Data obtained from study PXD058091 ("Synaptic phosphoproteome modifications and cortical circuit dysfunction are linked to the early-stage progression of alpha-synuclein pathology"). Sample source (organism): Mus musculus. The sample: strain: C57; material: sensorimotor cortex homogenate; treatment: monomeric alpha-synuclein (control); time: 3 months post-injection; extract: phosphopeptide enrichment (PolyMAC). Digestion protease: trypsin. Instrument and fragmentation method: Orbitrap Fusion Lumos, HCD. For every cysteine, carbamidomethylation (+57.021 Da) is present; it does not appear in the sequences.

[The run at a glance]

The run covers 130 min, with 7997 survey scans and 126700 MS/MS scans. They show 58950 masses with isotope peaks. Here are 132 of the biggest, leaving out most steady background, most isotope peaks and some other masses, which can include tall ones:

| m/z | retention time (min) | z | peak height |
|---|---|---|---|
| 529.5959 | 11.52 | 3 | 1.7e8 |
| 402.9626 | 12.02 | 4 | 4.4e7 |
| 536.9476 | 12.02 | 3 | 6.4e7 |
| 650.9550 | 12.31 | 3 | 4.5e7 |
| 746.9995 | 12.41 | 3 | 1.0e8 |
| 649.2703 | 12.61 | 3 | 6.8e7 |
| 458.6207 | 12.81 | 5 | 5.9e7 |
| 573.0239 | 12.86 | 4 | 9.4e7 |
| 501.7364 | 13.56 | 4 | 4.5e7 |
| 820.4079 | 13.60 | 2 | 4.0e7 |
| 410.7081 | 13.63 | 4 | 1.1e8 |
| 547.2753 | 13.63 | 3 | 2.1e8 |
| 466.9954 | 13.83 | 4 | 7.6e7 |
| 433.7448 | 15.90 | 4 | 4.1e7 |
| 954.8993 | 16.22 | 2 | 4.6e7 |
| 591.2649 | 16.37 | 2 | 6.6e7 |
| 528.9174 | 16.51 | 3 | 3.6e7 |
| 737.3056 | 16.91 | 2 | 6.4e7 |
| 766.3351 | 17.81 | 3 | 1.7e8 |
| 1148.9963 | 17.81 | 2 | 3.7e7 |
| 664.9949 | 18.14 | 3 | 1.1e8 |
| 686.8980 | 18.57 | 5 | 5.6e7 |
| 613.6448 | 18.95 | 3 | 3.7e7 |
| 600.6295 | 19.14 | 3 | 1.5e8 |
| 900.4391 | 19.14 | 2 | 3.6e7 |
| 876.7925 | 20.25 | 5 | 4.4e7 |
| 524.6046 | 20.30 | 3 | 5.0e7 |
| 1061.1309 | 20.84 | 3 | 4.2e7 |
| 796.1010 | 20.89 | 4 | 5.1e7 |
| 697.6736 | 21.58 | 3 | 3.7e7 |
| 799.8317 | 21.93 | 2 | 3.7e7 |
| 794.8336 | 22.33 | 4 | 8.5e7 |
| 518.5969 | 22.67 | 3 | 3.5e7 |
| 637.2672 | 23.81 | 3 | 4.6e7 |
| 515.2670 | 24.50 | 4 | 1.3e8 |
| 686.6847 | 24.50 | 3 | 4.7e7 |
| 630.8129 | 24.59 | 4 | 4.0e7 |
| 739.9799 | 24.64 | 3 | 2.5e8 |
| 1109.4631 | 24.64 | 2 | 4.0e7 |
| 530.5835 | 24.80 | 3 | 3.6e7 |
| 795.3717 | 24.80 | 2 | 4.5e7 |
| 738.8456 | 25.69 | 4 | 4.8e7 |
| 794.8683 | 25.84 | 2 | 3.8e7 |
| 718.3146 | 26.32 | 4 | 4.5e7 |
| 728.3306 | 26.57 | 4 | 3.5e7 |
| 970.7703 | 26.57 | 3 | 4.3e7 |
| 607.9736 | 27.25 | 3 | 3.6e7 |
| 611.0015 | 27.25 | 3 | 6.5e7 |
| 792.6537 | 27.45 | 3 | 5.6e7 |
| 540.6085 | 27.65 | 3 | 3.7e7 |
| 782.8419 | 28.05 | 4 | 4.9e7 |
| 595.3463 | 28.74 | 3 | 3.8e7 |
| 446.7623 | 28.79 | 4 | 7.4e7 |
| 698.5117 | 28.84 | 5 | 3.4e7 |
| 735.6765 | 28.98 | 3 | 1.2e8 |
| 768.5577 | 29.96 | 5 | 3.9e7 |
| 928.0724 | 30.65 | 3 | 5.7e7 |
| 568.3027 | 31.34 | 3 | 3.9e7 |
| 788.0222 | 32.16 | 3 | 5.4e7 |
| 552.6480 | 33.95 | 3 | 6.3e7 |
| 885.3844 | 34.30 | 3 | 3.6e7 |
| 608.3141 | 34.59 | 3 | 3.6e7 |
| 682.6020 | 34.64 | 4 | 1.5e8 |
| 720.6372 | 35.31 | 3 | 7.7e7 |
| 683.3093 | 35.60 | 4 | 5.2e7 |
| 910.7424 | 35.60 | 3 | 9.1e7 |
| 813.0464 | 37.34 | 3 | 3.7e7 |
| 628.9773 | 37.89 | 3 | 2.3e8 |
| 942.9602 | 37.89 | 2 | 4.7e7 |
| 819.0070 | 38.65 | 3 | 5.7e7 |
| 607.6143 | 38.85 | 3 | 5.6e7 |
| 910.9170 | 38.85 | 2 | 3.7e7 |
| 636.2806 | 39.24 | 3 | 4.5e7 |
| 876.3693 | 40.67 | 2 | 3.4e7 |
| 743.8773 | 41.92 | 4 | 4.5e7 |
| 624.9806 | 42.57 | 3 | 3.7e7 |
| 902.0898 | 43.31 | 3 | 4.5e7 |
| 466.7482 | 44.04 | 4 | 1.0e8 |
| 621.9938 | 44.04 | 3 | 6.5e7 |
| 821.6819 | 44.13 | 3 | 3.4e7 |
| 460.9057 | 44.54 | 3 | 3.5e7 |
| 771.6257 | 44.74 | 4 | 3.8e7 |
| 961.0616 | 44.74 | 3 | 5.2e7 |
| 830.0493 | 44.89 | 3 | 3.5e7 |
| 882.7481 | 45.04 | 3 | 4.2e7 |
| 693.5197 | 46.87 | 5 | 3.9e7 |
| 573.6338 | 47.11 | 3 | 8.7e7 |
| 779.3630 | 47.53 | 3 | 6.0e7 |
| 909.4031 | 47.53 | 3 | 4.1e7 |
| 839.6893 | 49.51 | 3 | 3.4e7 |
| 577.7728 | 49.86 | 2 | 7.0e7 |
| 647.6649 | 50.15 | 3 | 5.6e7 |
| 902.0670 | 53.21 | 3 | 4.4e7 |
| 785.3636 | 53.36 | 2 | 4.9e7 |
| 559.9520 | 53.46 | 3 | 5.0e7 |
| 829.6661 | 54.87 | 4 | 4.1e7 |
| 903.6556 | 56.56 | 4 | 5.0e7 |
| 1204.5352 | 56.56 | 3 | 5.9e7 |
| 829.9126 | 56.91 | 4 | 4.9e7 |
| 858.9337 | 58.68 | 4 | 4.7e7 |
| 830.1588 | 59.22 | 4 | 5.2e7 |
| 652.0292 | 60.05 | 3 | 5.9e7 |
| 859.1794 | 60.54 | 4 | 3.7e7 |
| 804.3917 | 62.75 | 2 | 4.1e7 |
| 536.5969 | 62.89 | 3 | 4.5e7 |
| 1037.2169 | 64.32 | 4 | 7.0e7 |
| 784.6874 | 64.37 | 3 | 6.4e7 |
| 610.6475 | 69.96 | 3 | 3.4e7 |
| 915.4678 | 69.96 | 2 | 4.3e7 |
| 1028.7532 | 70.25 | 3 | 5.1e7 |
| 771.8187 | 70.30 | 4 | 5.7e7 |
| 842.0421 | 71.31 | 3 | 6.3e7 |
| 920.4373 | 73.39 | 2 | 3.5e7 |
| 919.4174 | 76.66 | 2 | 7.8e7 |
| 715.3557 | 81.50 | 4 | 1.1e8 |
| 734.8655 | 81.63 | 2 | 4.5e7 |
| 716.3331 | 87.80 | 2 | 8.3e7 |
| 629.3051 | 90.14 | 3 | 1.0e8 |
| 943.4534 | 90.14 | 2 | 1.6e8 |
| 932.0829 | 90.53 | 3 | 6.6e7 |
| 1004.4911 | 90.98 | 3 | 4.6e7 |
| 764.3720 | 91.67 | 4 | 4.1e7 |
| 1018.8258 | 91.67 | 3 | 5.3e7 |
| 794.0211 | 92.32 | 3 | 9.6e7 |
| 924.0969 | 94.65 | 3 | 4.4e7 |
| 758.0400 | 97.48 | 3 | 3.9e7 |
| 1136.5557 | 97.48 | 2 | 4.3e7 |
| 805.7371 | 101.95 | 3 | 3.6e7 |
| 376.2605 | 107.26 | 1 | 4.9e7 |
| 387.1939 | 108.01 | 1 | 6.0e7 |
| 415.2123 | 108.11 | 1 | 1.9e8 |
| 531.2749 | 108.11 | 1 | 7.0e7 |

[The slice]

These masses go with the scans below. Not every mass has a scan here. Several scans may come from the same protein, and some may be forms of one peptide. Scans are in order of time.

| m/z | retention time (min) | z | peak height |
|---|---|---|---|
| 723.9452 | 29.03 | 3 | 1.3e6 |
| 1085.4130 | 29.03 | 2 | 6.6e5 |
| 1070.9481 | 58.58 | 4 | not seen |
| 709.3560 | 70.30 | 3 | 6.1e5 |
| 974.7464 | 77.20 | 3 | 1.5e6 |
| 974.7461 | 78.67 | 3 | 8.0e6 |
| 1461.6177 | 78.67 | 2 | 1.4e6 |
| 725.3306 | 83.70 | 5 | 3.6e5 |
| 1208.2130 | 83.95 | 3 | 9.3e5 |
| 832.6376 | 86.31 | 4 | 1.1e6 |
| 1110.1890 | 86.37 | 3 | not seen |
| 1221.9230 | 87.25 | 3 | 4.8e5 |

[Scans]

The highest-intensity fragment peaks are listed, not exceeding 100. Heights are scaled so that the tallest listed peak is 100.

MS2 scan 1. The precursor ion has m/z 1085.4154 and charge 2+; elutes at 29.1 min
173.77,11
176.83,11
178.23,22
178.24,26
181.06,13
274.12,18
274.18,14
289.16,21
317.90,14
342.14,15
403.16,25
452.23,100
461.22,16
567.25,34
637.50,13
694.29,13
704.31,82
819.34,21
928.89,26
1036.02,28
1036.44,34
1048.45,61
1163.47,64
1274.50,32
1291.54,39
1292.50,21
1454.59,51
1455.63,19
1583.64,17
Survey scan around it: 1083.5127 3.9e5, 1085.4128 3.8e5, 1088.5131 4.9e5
Proposed peptide: SQGS(+79.97)FEYQDTQDHDYGGR
ID confidence: probable, 90%
Alternatives: S(+79.97)QGSFEYQDTQDHDYGGR (outside chance, 10%)
Marked peaks, taking the likeliest candidate: 289.16 [y3], 342.14 [b4-H3PO4], 452.23 [y4], 567.25 [y5], 704.31 [y6], 819.34 [y7], 928.89 [y16-H3PO4++], 1048.45 [y9], 1163.47 [y10], 1274.50 [y11-NH3], 1291.54 [y11], 1454.59 [y12], 1583.64 [y13]

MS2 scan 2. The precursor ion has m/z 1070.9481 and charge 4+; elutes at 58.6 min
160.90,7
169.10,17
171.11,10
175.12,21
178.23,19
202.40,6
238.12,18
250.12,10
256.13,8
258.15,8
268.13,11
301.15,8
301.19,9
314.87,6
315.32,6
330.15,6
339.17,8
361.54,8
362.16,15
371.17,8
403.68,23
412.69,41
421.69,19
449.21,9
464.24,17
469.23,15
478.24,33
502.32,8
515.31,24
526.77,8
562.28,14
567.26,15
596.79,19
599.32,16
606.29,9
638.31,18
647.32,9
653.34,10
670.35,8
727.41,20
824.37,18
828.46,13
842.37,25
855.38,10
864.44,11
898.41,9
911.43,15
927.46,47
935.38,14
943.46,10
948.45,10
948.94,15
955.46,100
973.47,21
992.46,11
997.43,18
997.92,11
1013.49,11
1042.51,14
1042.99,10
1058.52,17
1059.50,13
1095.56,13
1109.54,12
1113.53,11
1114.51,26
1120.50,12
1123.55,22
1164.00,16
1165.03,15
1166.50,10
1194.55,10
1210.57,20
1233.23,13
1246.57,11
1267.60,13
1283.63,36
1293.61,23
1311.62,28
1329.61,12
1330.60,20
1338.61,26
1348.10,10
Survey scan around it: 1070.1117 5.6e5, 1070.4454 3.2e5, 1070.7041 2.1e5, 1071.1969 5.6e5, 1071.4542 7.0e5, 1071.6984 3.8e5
Proposed peptide: not identified

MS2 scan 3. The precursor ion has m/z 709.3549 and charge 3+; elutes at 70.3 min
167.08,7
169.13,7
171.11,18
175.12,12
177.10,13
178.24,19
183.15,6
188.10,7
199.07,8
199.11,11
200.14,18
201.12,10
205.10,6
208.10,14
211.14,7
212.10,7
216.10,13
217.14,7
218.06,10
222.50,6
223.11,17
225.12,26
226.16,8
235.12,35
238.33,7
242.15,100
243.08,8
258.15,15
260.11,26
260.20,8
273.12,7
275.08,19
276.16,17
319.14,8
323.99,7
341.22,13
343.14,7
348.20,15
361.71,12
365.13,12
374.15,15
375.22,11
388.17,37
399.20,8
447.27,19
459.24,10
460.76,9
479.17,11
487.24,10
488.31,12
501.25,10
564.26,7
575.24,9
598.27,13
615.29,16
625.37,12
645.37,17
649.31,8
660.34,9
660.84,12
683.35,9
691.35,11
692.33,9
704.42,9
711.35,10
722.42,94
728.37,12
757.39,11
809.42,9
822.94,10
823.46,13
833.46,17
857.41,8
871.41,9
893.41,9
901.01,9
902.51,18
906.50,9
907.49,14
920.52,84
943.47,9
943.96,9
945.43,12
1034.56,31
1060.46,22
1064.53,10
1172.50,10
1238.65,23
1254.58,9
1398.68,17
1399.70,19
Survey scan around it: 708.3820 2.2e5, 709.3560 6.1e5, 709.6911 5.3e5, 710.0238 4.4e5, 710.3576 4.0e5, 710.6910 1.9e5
Proposed peptide: LQVCNLCGFNPTPHLVEK
ID confidence: secure, 99%
Alternatives: n/a
Marked peaks: 171.11 [PT-CO internal], 177.10 [GF-CO internal], 199.11 [PT internal], 205.10 [GF internal], 218.06 [CG internal], 225.12 [b2-NH3], 235.12 [PH internal], 242.15 [b2], 258.15 [y2-H2O], 260.11 [VC internal], 275.08 [CN internal], 276.16 [y2], 319.14 [GFN internal], 341.22 [b3], 348.20 [PHL internal], 361.71 [y6++], 365.13 [CGF internal], 374.15 [VCN internal], 375.22 [y3], 388.17 [QVC internal], 447.27 [PHLV internal], 460.76 [y8++], 479.17 [CGFN internal], 488.31 [y4], 501.25 [b4], 598.27 [b5-NH3], 615.29 [b5], 625.37 [y5], 645.37 [PTPHLV internal], 704.42 [y6-H2O], 711.35 [b6-NH3], 722.42 [y6], 728.37 [b6], 823.46 [y7], 893.41 [y15++], 902.51 [y8-H2O], 920.52 [y8], 945.43 [b8], 1034.56 [y9], 1238.65 [y11], 1398.68 [y12]

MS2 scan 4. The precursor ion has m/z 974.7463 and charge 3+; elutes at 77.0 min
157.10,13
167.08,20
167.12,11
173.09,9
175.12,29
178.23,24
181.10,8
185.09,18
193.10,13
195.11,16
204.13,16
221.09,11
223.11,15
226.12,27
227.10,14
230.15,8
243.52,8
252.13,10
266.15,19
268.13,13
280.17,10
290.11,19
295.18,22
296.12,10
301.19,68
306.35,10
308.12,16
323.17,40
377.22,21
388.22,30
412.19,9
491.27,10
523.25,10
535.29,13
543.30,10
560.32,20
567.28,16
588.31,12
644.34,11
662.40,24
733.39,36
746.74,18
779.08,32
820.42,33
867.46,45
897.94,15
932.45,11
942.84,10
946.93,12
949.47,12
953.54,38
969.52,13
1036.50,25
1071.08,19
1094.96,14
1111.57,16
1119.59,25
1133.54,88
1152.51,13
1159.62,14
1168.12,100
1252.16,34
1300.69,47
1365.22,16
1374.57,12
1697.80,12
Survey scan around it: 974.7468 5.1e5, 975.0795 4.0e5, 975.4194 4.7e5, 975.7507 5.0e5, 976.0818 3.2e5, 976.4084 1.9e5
Proposed peptide: GYSYFTGSS(+79.97)PPLS(+79.97)PSTPSESPTFSPGK
ID confidence: outside chance, 35%
Alternatives: GYSYFT(+79.97)GSSPPLS(+79.97)PSTPSESPTFSPGK (outside chance, 15%); GYSYFTGSS(+79.97)PPLSPS(+79.97)TPSESPTFSPGK (outside chance, 5%); GYSYFTGS(+79.97)SPPLS(+79.97)PSTPSESPTFSPGK (outside chance, 5%); another sequence or form (uncertain, 40%)
Marked peaks, taking the likeliest candidate: 193.10 [a2], 204.13 [y2], 221.09 [b2], 290.11 [b3-H2O], 301.19 [y3], 308.12 [b3], 388.22 [y4], 412.19 [YFT internal], 535.29 [y5], 567.28 [y11++], 733.39 [y7], 820.42 [y8], 897.94 [y18-H3PO4++], 932.45 [y9-NH3], 946.93 [y18++], 949.47 [y9], 1036.50 [y10], 1133.54 [y11]

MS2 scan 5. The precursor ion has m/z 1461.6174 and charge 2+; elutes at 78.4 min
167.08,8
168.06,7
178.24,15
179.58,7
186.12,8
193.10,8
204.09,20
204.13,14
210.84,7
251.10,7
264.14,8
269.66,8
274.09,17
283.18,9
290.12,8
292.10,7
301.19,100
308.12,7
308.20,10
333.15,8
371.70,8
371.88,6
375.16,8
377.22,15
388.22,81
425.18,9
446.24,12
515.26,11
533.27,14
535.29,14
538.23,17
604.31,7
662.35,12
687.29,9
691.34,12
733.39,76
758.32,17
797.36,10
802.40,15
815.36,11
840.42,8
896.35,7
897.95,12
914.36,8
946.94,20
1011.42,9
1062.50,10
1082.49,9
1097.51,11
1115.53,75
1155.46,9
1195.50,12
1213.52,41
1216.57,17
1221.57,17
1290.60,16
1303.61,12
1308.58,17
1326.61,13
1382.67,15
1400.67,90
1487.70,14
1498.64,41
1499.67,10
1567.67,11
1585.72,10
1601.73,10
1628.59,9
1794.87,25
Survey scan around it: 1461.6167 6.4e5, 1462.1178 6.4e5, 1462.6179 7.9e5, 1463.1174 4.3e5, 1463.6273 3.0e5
Proposed peptide: GYSYFTGSS(+79.97)PPLSPSTPSES(+79.97)PTFSPGK
ID confidence: uncertain, 55%
Alternatives: GYSYFT(+79.97)GSSPPLSPSTPSES(+79.97)PTFSPGK (outside chance, 20%); GYSYFTGS(+79.97)SPPLSPSTPSES(+79.97)PTFSPGK (outside chance, 15%)
Marked peaks, taking the likeliest candidate: 186.12 [y2-H2O], 193.10 [a2], 204.13 [y2], 251.10 [YS internal], 283.18 [y3-H2O], 290.12 [b3-H2O], 301.19 [y3], 308.12 [b3], 308.20 [PPL internal], 388.22 [y4], 535.29 [y5], 733.39 [y7], 758.32 [b7-H2O], 897.95 [y18-H3PO4++], 946.94 [y18++], 1011.42 [y9-H2O], 1115.53 [y11-H3PO4], 1195.50 [y11-H2O], 1213.52 [y11], 1303.61 [y13-H3PO4], 1326.61 [b13-H3PO4], 1400.67 [y14-H3PO4], 1487.70 [y15-H3PO4], 1498.64 [y14], 1567.67 [y15-H2O]

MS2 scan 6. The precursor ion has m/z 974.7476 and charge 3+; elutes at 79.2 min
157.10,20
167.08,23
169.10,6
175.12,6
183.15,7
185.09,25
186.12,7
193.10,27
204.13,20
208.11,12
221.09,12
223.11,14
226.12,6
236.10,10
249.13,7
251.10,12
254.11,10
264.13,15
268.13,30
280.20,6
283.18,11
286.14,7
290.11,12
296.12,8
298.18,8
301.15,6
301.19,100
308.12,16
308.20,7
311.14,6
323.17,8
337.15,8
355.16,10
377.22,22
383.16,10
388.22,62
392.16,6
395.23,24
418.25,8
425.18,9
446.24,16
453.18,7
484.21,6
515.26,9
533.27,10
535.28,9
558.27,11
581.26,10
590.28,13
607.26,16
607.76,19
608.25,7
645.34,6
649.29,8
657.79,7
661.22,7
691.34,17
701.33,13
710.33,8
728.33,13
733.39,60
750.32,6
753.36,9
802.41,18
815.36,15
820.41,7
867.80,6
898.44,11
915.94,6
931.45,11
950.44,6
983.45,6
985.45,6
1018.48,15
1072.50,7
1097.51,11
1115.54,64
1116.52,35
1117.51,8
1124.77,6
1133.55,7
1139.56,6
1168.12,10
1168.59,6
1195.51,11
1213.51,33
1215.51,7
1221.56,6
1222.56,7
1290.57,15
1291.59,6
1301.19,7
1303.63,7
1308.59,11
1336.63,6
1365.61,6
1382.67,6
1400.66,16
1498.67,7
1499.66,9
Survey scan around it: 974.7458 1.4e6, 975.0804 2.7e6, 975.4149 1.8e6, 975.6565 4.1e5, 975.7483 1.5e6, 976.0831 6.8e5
Proposed peptide: GYSYFTGSS(+79.97)PPLSPSTPSES(+79.97)PTFSPGK
ID confidence: uncertain, 40%
Alternatives: GYSYFTGSSPPLS(+79.97)PSTPSES(+79.97)PTFSPGK (outside chance, 30%); GYSYFTGS(+79.97)SPPLSPSTPSES(+79.97)PTFSPGK (outside chance, 10%); GYSYFT(+79.97)GSSPPLSPSTPSES(+79.97)PTFSPGK (outside chance, 10%)
Marked peaks, taking the likeliest candidate: 157.10 [SP-CO internal], 167.08 [SP-H2O internal], 185.09 [SP internal], 186.12 [y2-H2O], 193.10 [a2], 204.13 [y2], 221.09 [b2], 223.11 [YS-CO internal], 251.10 [YS internal], 268.13 [PST-H2O internal], 283.18 [y3-H2O], 286.14 [PST internal], 290.11 [b3-H2O], 298.18 [PLS internal], 301.19 [y3], 308.12 [b3], 308.20 [PPL internal], 311.14 [YF internal], 388.22 [y4], 395.23 [PPLS internal], 453.18 [b4-H2O], 535.28 [y5], 558.27 [y11-H3PO4++], 607.26 [y11++], 607.76 [y11++ 13C], 657.79 [y12++], 733.39 [y7], 802.41 [y8-H3PO4], 931.45 [y9-H3PO4], 1018.48 [y10-H3PO4], 1115.54 [y11-H3PO4], 1195.51 [y11-H2O], 1213.51 [y11], 1303.63 [y13-H3PO4], 1400.66 [y14-H3PO4]

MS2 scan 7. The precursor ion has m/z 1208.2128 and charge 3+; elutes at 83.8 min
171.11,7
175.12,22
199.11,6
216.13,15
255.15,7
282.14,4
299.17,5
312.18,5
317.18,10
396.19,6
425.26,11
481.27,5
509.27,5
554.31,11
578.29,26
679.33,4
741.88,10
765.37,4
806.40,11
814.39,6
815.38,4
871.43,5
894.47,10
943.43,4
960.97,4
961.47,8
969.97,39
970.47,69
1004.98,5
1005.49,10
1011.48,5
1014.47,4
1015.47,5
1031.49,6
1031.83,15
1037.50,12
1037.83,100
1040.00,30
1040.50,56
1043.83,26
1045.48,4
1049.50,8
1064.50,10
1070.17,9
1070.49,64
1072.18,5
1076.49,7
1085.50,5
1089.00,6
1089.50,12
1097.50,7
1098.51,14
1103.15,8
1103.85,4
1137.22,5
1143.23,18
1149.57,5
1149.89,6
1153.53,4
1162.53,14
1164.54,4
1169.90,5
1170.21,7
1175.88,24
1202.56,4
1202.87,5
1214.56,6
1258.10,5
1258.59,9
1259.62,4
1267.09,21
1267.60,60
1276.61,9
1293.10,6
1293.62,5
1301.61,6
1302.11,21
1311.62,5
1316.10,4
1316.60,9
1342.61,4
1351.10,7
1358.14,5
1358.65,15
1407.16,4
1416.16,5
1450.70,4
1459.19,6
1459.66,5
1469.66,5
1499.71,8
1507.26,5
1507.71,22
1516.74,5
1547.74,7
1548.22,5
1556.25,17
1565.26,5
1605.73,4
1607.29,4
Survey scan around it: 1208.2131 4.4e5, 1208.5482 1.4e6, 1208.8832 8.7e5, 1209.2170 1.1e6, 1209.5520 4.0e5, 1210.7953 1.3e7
Proposed peptide: SKTPPSNLS(+79.97)PIEDAS(+79.97)PTEELRQAAEMEELHR
ID confidence: uncertain, 60%
Alternatives: SKTPPS(+79.97)NLSPIEDAS(+79.97)PTEELRQAAEMEELHR (outside chance, 25%); SKT(+79.97)PPSNLSPIEDAS(+79.97)PTEELRQAAEMEELHR (outside chance, 10%)
Marked peaks, taking the likeliest candidate: 175.12 [y1], 199.11 [b2-NH3], 216.13 [b2], 282.14 [PPS internal], 299.17 [b3-H2O], 312.18 [y2], 317.18 [b3], 396.19 [PPSN internal], 425.26 [y3], 509.27 [PPSNL internal], 554.31 [y4], 741.88 [y12++], 806.40 [y13++], 814.39 [y6], 894.47 [b9-H3PO4], 943.43 [y7], 960.97 [y16-H2O++], 961.47 [y16-H2O++ 13C], 969.97 [y16++], 970.47 [y16++ 13C], 1014.47 [y8], 1015.47 [y8 13C], 1040.00 [y18-H3PO4++], 1040.50 [y18-H3PO4++ 13C], 1085.50 [y9], 1089.50 [b10], 1097.50 [y19-H3PO4++], 1267.09 [y22-H3PO4++], 1267.60 [y22-H3PO4++ 13C], 1316.10 [y22++], 1316.60 [y22++ 13C], 1407.16 [y24-H3PO4++]

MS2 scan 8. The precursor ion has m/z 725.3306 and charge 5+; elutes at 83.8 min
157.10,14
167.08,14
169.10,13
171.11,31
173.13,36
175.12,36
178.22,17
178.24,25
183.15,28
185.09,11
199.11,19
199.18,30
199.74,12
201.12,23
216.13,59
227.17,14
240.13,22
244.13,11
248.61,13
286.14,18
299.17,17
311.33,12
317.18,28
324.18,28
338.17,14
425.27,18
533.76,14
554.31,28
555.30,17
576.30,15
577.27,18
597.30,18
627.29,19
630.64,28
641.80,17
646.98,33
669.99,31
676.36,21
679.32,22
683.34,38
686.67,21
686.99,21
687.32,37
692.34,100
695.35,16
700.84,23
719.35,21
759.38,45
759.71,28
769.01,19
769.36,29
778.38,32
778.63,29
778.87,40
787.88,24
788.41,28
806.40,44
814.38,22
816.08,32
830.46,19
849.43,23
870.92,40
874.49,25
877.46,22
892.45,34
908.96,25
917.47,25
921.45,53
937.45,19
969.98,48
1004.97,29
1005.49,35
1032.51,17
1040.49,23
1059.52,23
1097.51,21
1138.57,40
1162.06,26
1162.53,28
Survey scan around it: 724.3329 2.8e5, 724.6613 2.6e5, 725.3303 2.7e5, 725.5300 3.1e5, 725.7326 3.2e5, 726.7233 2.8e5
Proposed peptide: SKTPPSNLS(+79.97)PIEDAS(+79.97)PTEELRQAAEMEELHR
ID confidence: uncertain, 50%
Alternatives: SKTPPS(+79.97)NLSPIEDAS(+79.97)PTEELRQAAEMEELHR (outside chance, 25%); SKTPPS(+79.97)NLS(+79.97)PIEDASPTEELRQAAEMEELHR (outside chance, 10%); another sequence or form (outside chance, 15%)
Marked peaks, taking the likeliest candidate: 175.12 [y1], 199.11 [b2-NH3], 216.13 [b2], 299.17 [b3-H2O], 317.18 [b3], 425.27 [y3], 554.31 [y4], 646.98 [y16+++], 683.34 [y5], 806.40 [y13++], 814.38 [y6], 870.92 [y14++], 921.45 [y15++], 969.98 [y16++], 1097.51 [y19-H3PO4++], 1162.06 [y20-H3PO4++]

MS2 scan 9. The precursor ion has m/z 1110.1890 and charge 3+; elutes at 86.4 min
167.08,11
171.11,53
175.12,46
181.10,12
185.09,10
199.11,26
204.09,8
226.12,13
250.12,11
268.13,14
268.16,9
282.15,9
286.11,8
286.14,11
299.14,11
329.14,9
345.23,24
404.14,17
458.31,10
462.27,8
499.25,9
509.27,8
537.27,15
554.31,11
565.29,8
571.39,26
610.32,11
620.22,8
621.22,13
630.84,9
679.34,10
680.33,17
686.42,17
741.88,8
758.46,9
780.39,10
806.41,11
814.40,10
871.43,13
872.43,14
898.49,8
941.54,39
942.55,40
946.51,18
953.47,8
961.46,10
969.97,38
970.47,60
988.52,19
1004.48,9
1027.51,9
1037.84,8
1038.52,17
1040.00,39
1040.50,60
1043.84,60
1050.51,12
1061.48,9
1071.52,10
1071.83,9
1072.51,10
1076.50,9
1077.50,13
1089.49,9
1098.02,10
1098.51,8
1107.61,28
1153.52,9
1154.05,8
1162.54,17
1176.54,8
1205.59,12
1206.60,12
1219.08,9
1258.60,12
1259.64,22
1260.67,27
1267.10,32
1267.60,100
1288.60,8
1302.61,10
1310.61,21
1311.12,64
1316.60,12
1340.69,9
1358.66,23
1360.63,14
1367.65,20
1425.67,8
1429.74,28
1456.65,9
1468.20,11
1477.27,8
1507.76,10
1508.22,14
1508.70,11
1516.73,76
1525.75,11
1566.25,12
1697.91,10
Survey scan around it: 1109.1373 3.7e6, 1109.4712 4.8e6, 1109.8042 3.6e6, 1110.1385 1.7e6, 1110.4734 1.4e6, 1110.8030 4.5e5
Proposed peptide: TPPSNLSPIEDAS(+79.97)PTEELRQAAEMEELHR with an M+1 precursor
ID confidence: probable, 90%
Alternatives: n/a
Marked peaks: 171.11 [a2], 175.12 [y1], 181.10 [b2-H2O], 199.11 [b2], 268.16 [a3], 282.15 [PPS internal], 299.14 [PSN internal], 499.25 [PSNLS internal], 509.27 [PPSNL internal], 554.31 [y4], 610.32 [b6], 679.34 [b7-H2O], 680.33 [b7-NH3], 741.88 [y12++], 806.41 [y13++], 961.46 [y16-NH3++], 969.97 [y16++], 970.47 [y16++ 13C], 1004.48 [y17-H3PO4++], 1040.00 [y18-H3PO4++], 1040.50 [y18-H3PO4++ 13C], 1267.10 [y22-H3PO4++], 1267.60 [y22-H3PO4++ 13C], 1310.61 [y23-H3PO4++], 1311.12 [y23-H3PO4++ 13C]

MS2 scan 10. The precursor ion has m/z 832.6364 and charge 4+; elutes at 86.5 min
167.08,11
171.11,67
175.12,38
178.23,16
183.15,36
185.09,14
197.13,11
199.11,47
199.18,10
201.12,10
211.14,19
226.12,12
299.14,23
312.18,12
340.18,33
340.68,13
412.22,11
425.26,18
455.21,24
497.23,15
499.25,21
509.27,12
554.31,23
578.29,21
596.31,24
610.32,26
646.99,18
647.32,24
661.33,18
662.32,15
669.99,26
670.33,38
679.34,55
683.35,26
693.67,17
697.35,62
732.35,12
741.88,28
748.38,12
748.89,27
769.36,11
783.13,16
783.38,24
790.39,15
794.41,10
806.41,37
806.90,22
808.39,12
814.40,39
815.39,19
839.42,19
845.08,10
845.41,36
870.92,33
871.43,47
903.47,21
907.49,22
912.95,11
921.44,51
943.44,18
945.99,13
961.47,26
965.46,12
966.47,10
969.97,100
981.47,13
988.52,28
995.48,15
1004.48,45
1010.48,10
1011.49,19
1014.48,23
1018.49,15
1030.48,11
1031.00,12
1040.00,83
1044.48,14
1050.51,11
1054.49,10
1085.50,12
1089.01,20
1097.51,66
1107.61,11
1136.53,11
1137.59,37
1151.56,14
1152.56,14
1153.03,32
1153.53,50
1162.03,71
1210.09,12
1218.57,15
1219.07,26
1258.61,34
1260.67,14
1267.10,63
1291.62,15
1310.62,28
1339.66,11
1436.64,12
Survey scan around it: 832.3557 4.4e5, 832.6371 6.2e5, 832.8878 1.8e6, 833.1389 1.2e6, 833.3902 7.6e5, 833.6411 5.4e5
Proposed peptide: TPPSNLSPIEDAS(+79.97)PTEELRQAAEMEELHR
ID confidence: secure, 99%
Alternatives: n/a
Marked peaks: 167.08 [PS-H2O internal], 171.11 [a2], 175.12 [y1], 183.15 [PI-CO internal], 185.09 [PS internal], 199.11 [b2], 201.12 [LS internal], 211.14 [PI internal], 299.14 [PSN internal], 312.18 [y2], 425.26 [y3], 455.21 [PIED internal], 497.23 [b5], 499.25 [PSNLS internal], 509.27 [PPSNL internal], 554.31 [y4], 596.31 [PPSNLS internal], 610.32 [b6], 646.99 [y16+++], 647.32 [y16+++ 13C], 679.34 [b7-H2O], 683.35 [y5], 697.35 [b7], 741.88 [y12++], 794.41 [b8], 806.41 [y13++], 814.40 [y6], 870.92 [y14++], 871.43 [y14++ 13C], 907.49 [b9], 912.95 [y15-NH3++], 921.44 [y15++], 943.44 [y7], 961.47 [y16-NH3++], 969.97 [y16++], 1004.48 [y17-H3PO4++], 1014.48 [y8], 1040.00 [y18-H3PO4++], 1044.48 [y17-H2O++], 1085.50 [y9], 1089.01 [y18++], 1097.51 [y19-H3PO4++], 1151.56 [b11], 1152.56 [b11 13C], 1162.03 [y20-H3PO4++], 1218.57 [y21-H3PO4++], 1219.07 [y21-H3PO4++ 13C], 1267.10 [y22-H3PO4++], 1291.62 [b13-H3PO4], 1310.62 [y23-H3PO4++]

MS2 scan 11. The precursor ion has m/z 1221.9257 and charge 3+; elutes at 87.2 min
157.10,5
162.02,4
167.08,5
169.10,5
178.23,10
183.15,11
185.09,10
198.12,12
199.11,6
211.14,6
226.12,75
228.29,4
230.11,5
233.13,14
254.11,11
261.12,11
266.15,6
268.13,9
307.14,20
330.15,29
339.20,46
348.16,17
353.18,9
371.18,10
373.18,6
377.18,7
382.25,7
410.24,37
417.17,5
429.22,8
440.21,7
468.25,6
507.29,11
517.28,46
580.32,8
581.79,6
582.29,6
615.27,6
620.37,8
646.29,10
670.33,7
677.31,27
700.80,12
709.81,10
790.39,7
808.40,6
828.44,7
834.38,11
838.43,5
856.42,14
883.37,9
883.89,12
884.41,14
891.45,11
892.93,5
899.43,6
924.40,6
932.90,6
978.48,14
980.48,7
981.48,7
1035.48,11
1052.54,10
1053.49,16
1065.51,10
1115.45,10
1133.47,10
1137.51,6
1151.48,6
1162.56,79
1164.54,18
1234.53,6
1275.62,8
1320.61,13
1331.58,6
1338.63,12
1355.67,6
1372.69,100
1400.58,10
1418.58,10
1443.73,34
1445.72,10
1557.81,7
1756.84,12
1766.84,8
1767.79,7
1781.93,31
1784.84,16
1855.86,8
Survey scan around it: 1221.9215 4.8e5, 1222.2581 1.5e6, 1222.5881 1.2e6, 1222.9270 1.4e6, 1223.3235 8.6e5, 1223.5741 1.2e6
Proposed peptide: SPSVS(+79.97)PDRGSTPTSPYSVPQIAPLPSSTLCPICK
ID confidence: uncertain, 55%
Alternatives: S(+79.97)PSVSPDRGSTPTSPYSVPQIAPLPSSTLCPICK (outside chance, 15%); SPS(+79.97)VSPDRGSTPTSPYSVPQIAPLPSSTLCPICK (outside chance, 10%); another sequence or form (outside chance, 20%)
Marked peaks, taking the likeliest candidate: 157.10 [a2], 167.08 [b2-H2O], 169.10 [AP internal], 183.15 [PL-CO internal], 185.09 [b2], 198.12 [PQ-CO internal], 199.11 [TP internal], 211.14 [PL internal], 226.12 [PQ internal], 233.13 [PY-CO internal], 254.11 [b3-H2O], 261.12 [PY internal], 307.14 [y2], 330.15 [SPY-H2O internal], 339.20 [PQI internal], 348.16 [SPY internal], 353.18 [b4-H2O], 410.24 [PQIA internal], 440.21 [b5-H3PO4], 507.29 [PQIAP internal], 517.28 [y4], 581.79 [y10++], 582.29 [y10++ 13C], 620.37 [PQIAPL internal], 646.29 [PSSTLC internal], 677.31 [y5], 709.81 [b14-H2O++], 790.39 [y6], 808.40 [b8-H3PO4], 883.37 [b17-H2O++], 891.45 [y7], 892.93 [b18-H3PO4++], 932.90 [b18-H2O++], 978.48 [y8], 1053.49 [b11-H3PO4], 1065.51 [y9], 1133.47 [b11-H2O], 1137.51 [b22-H2O++], 1151.48 [b11], 1162.56 [y10], 1331.58 [b13-H2O], 1338.63 [b14-H3PO4], 1355.67 [y12-NH3], 1372.69 [y12], 1418.58 [b14-H2O], 1443.73 [y13], 1781.93 [y16], 1784.84 [b18-H3PO4]

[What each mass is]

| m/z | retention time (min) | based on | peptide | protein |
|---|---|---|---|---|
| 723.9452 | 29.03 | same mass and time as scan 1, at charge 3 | SQGS(+79.97)FEYQDTQDHDYGGR (site uncertain) | Bsn |
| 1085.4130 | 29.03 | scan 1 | SQGS(+79.97)FEYQDTQDHDYGGR (site uncertain) | Bsn |
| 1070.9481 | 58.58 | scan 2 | not assigned | - |
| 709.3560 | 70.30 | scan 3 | LQVCNLCGFNPTPHLVEK | Bsn |
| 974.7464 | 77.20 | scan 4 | GYSYFTGSS(+79.97)PPLS(+79.97)PSTPSESPTFSPGK (only a guess) | Bsn, if the peptide is right |
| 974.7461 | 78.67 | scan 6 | GYSYFTGSS(+79.97)PPLSPSTPSES(+79.97)PTFSPGK (site uncertain) | Bsn |
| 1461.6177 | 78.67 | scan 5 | GYSYFTGSS(+79.97)PPLSPSTPSES(+79.97)PTFSPGK (site uncertain) | Bsn |
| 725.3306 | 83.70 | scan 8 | SKTPPSNLS(+79.97)PIEDAS(+79.97)PTEELRQAAEMEELHR (site uncertain) | Bsn |
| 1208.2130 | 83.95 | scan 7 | SKTPPSNLS(+79.97)PIEDAS(+79.97)PTEELRQAAEMEELHR (site uncertain) | Bsn |
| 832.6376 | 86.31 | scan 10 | TPPSNLSPIEDAS(+79.97)PTEELRQAAEMEELHR | Bsn (or a close relative) |
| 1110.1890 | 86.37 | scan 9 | TPPSNLSPIEDAS(+79.97)PTEELRQAAEMEELHR with an M+1 precursor | Bsn (or a close relative) |
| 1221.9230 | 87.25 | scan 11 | SPSVS(+79.97)PDRGSTPTSPYSVPQIAPLPSSTLCPICK (site uncertain) | Bsn |

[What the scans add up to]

- Scans 1, 3, 5, 6, 7, 8, 9, 10 and 11: 6 peptides of Protein bassoon (Bsn, O88737). These scans cover residues 138-171, 489-506, 1100-1130, 1233-1250 and 1474-1500 of its 3942 residues. 1 of the peptides could also come from a close relative. Scan 4 may belong here too.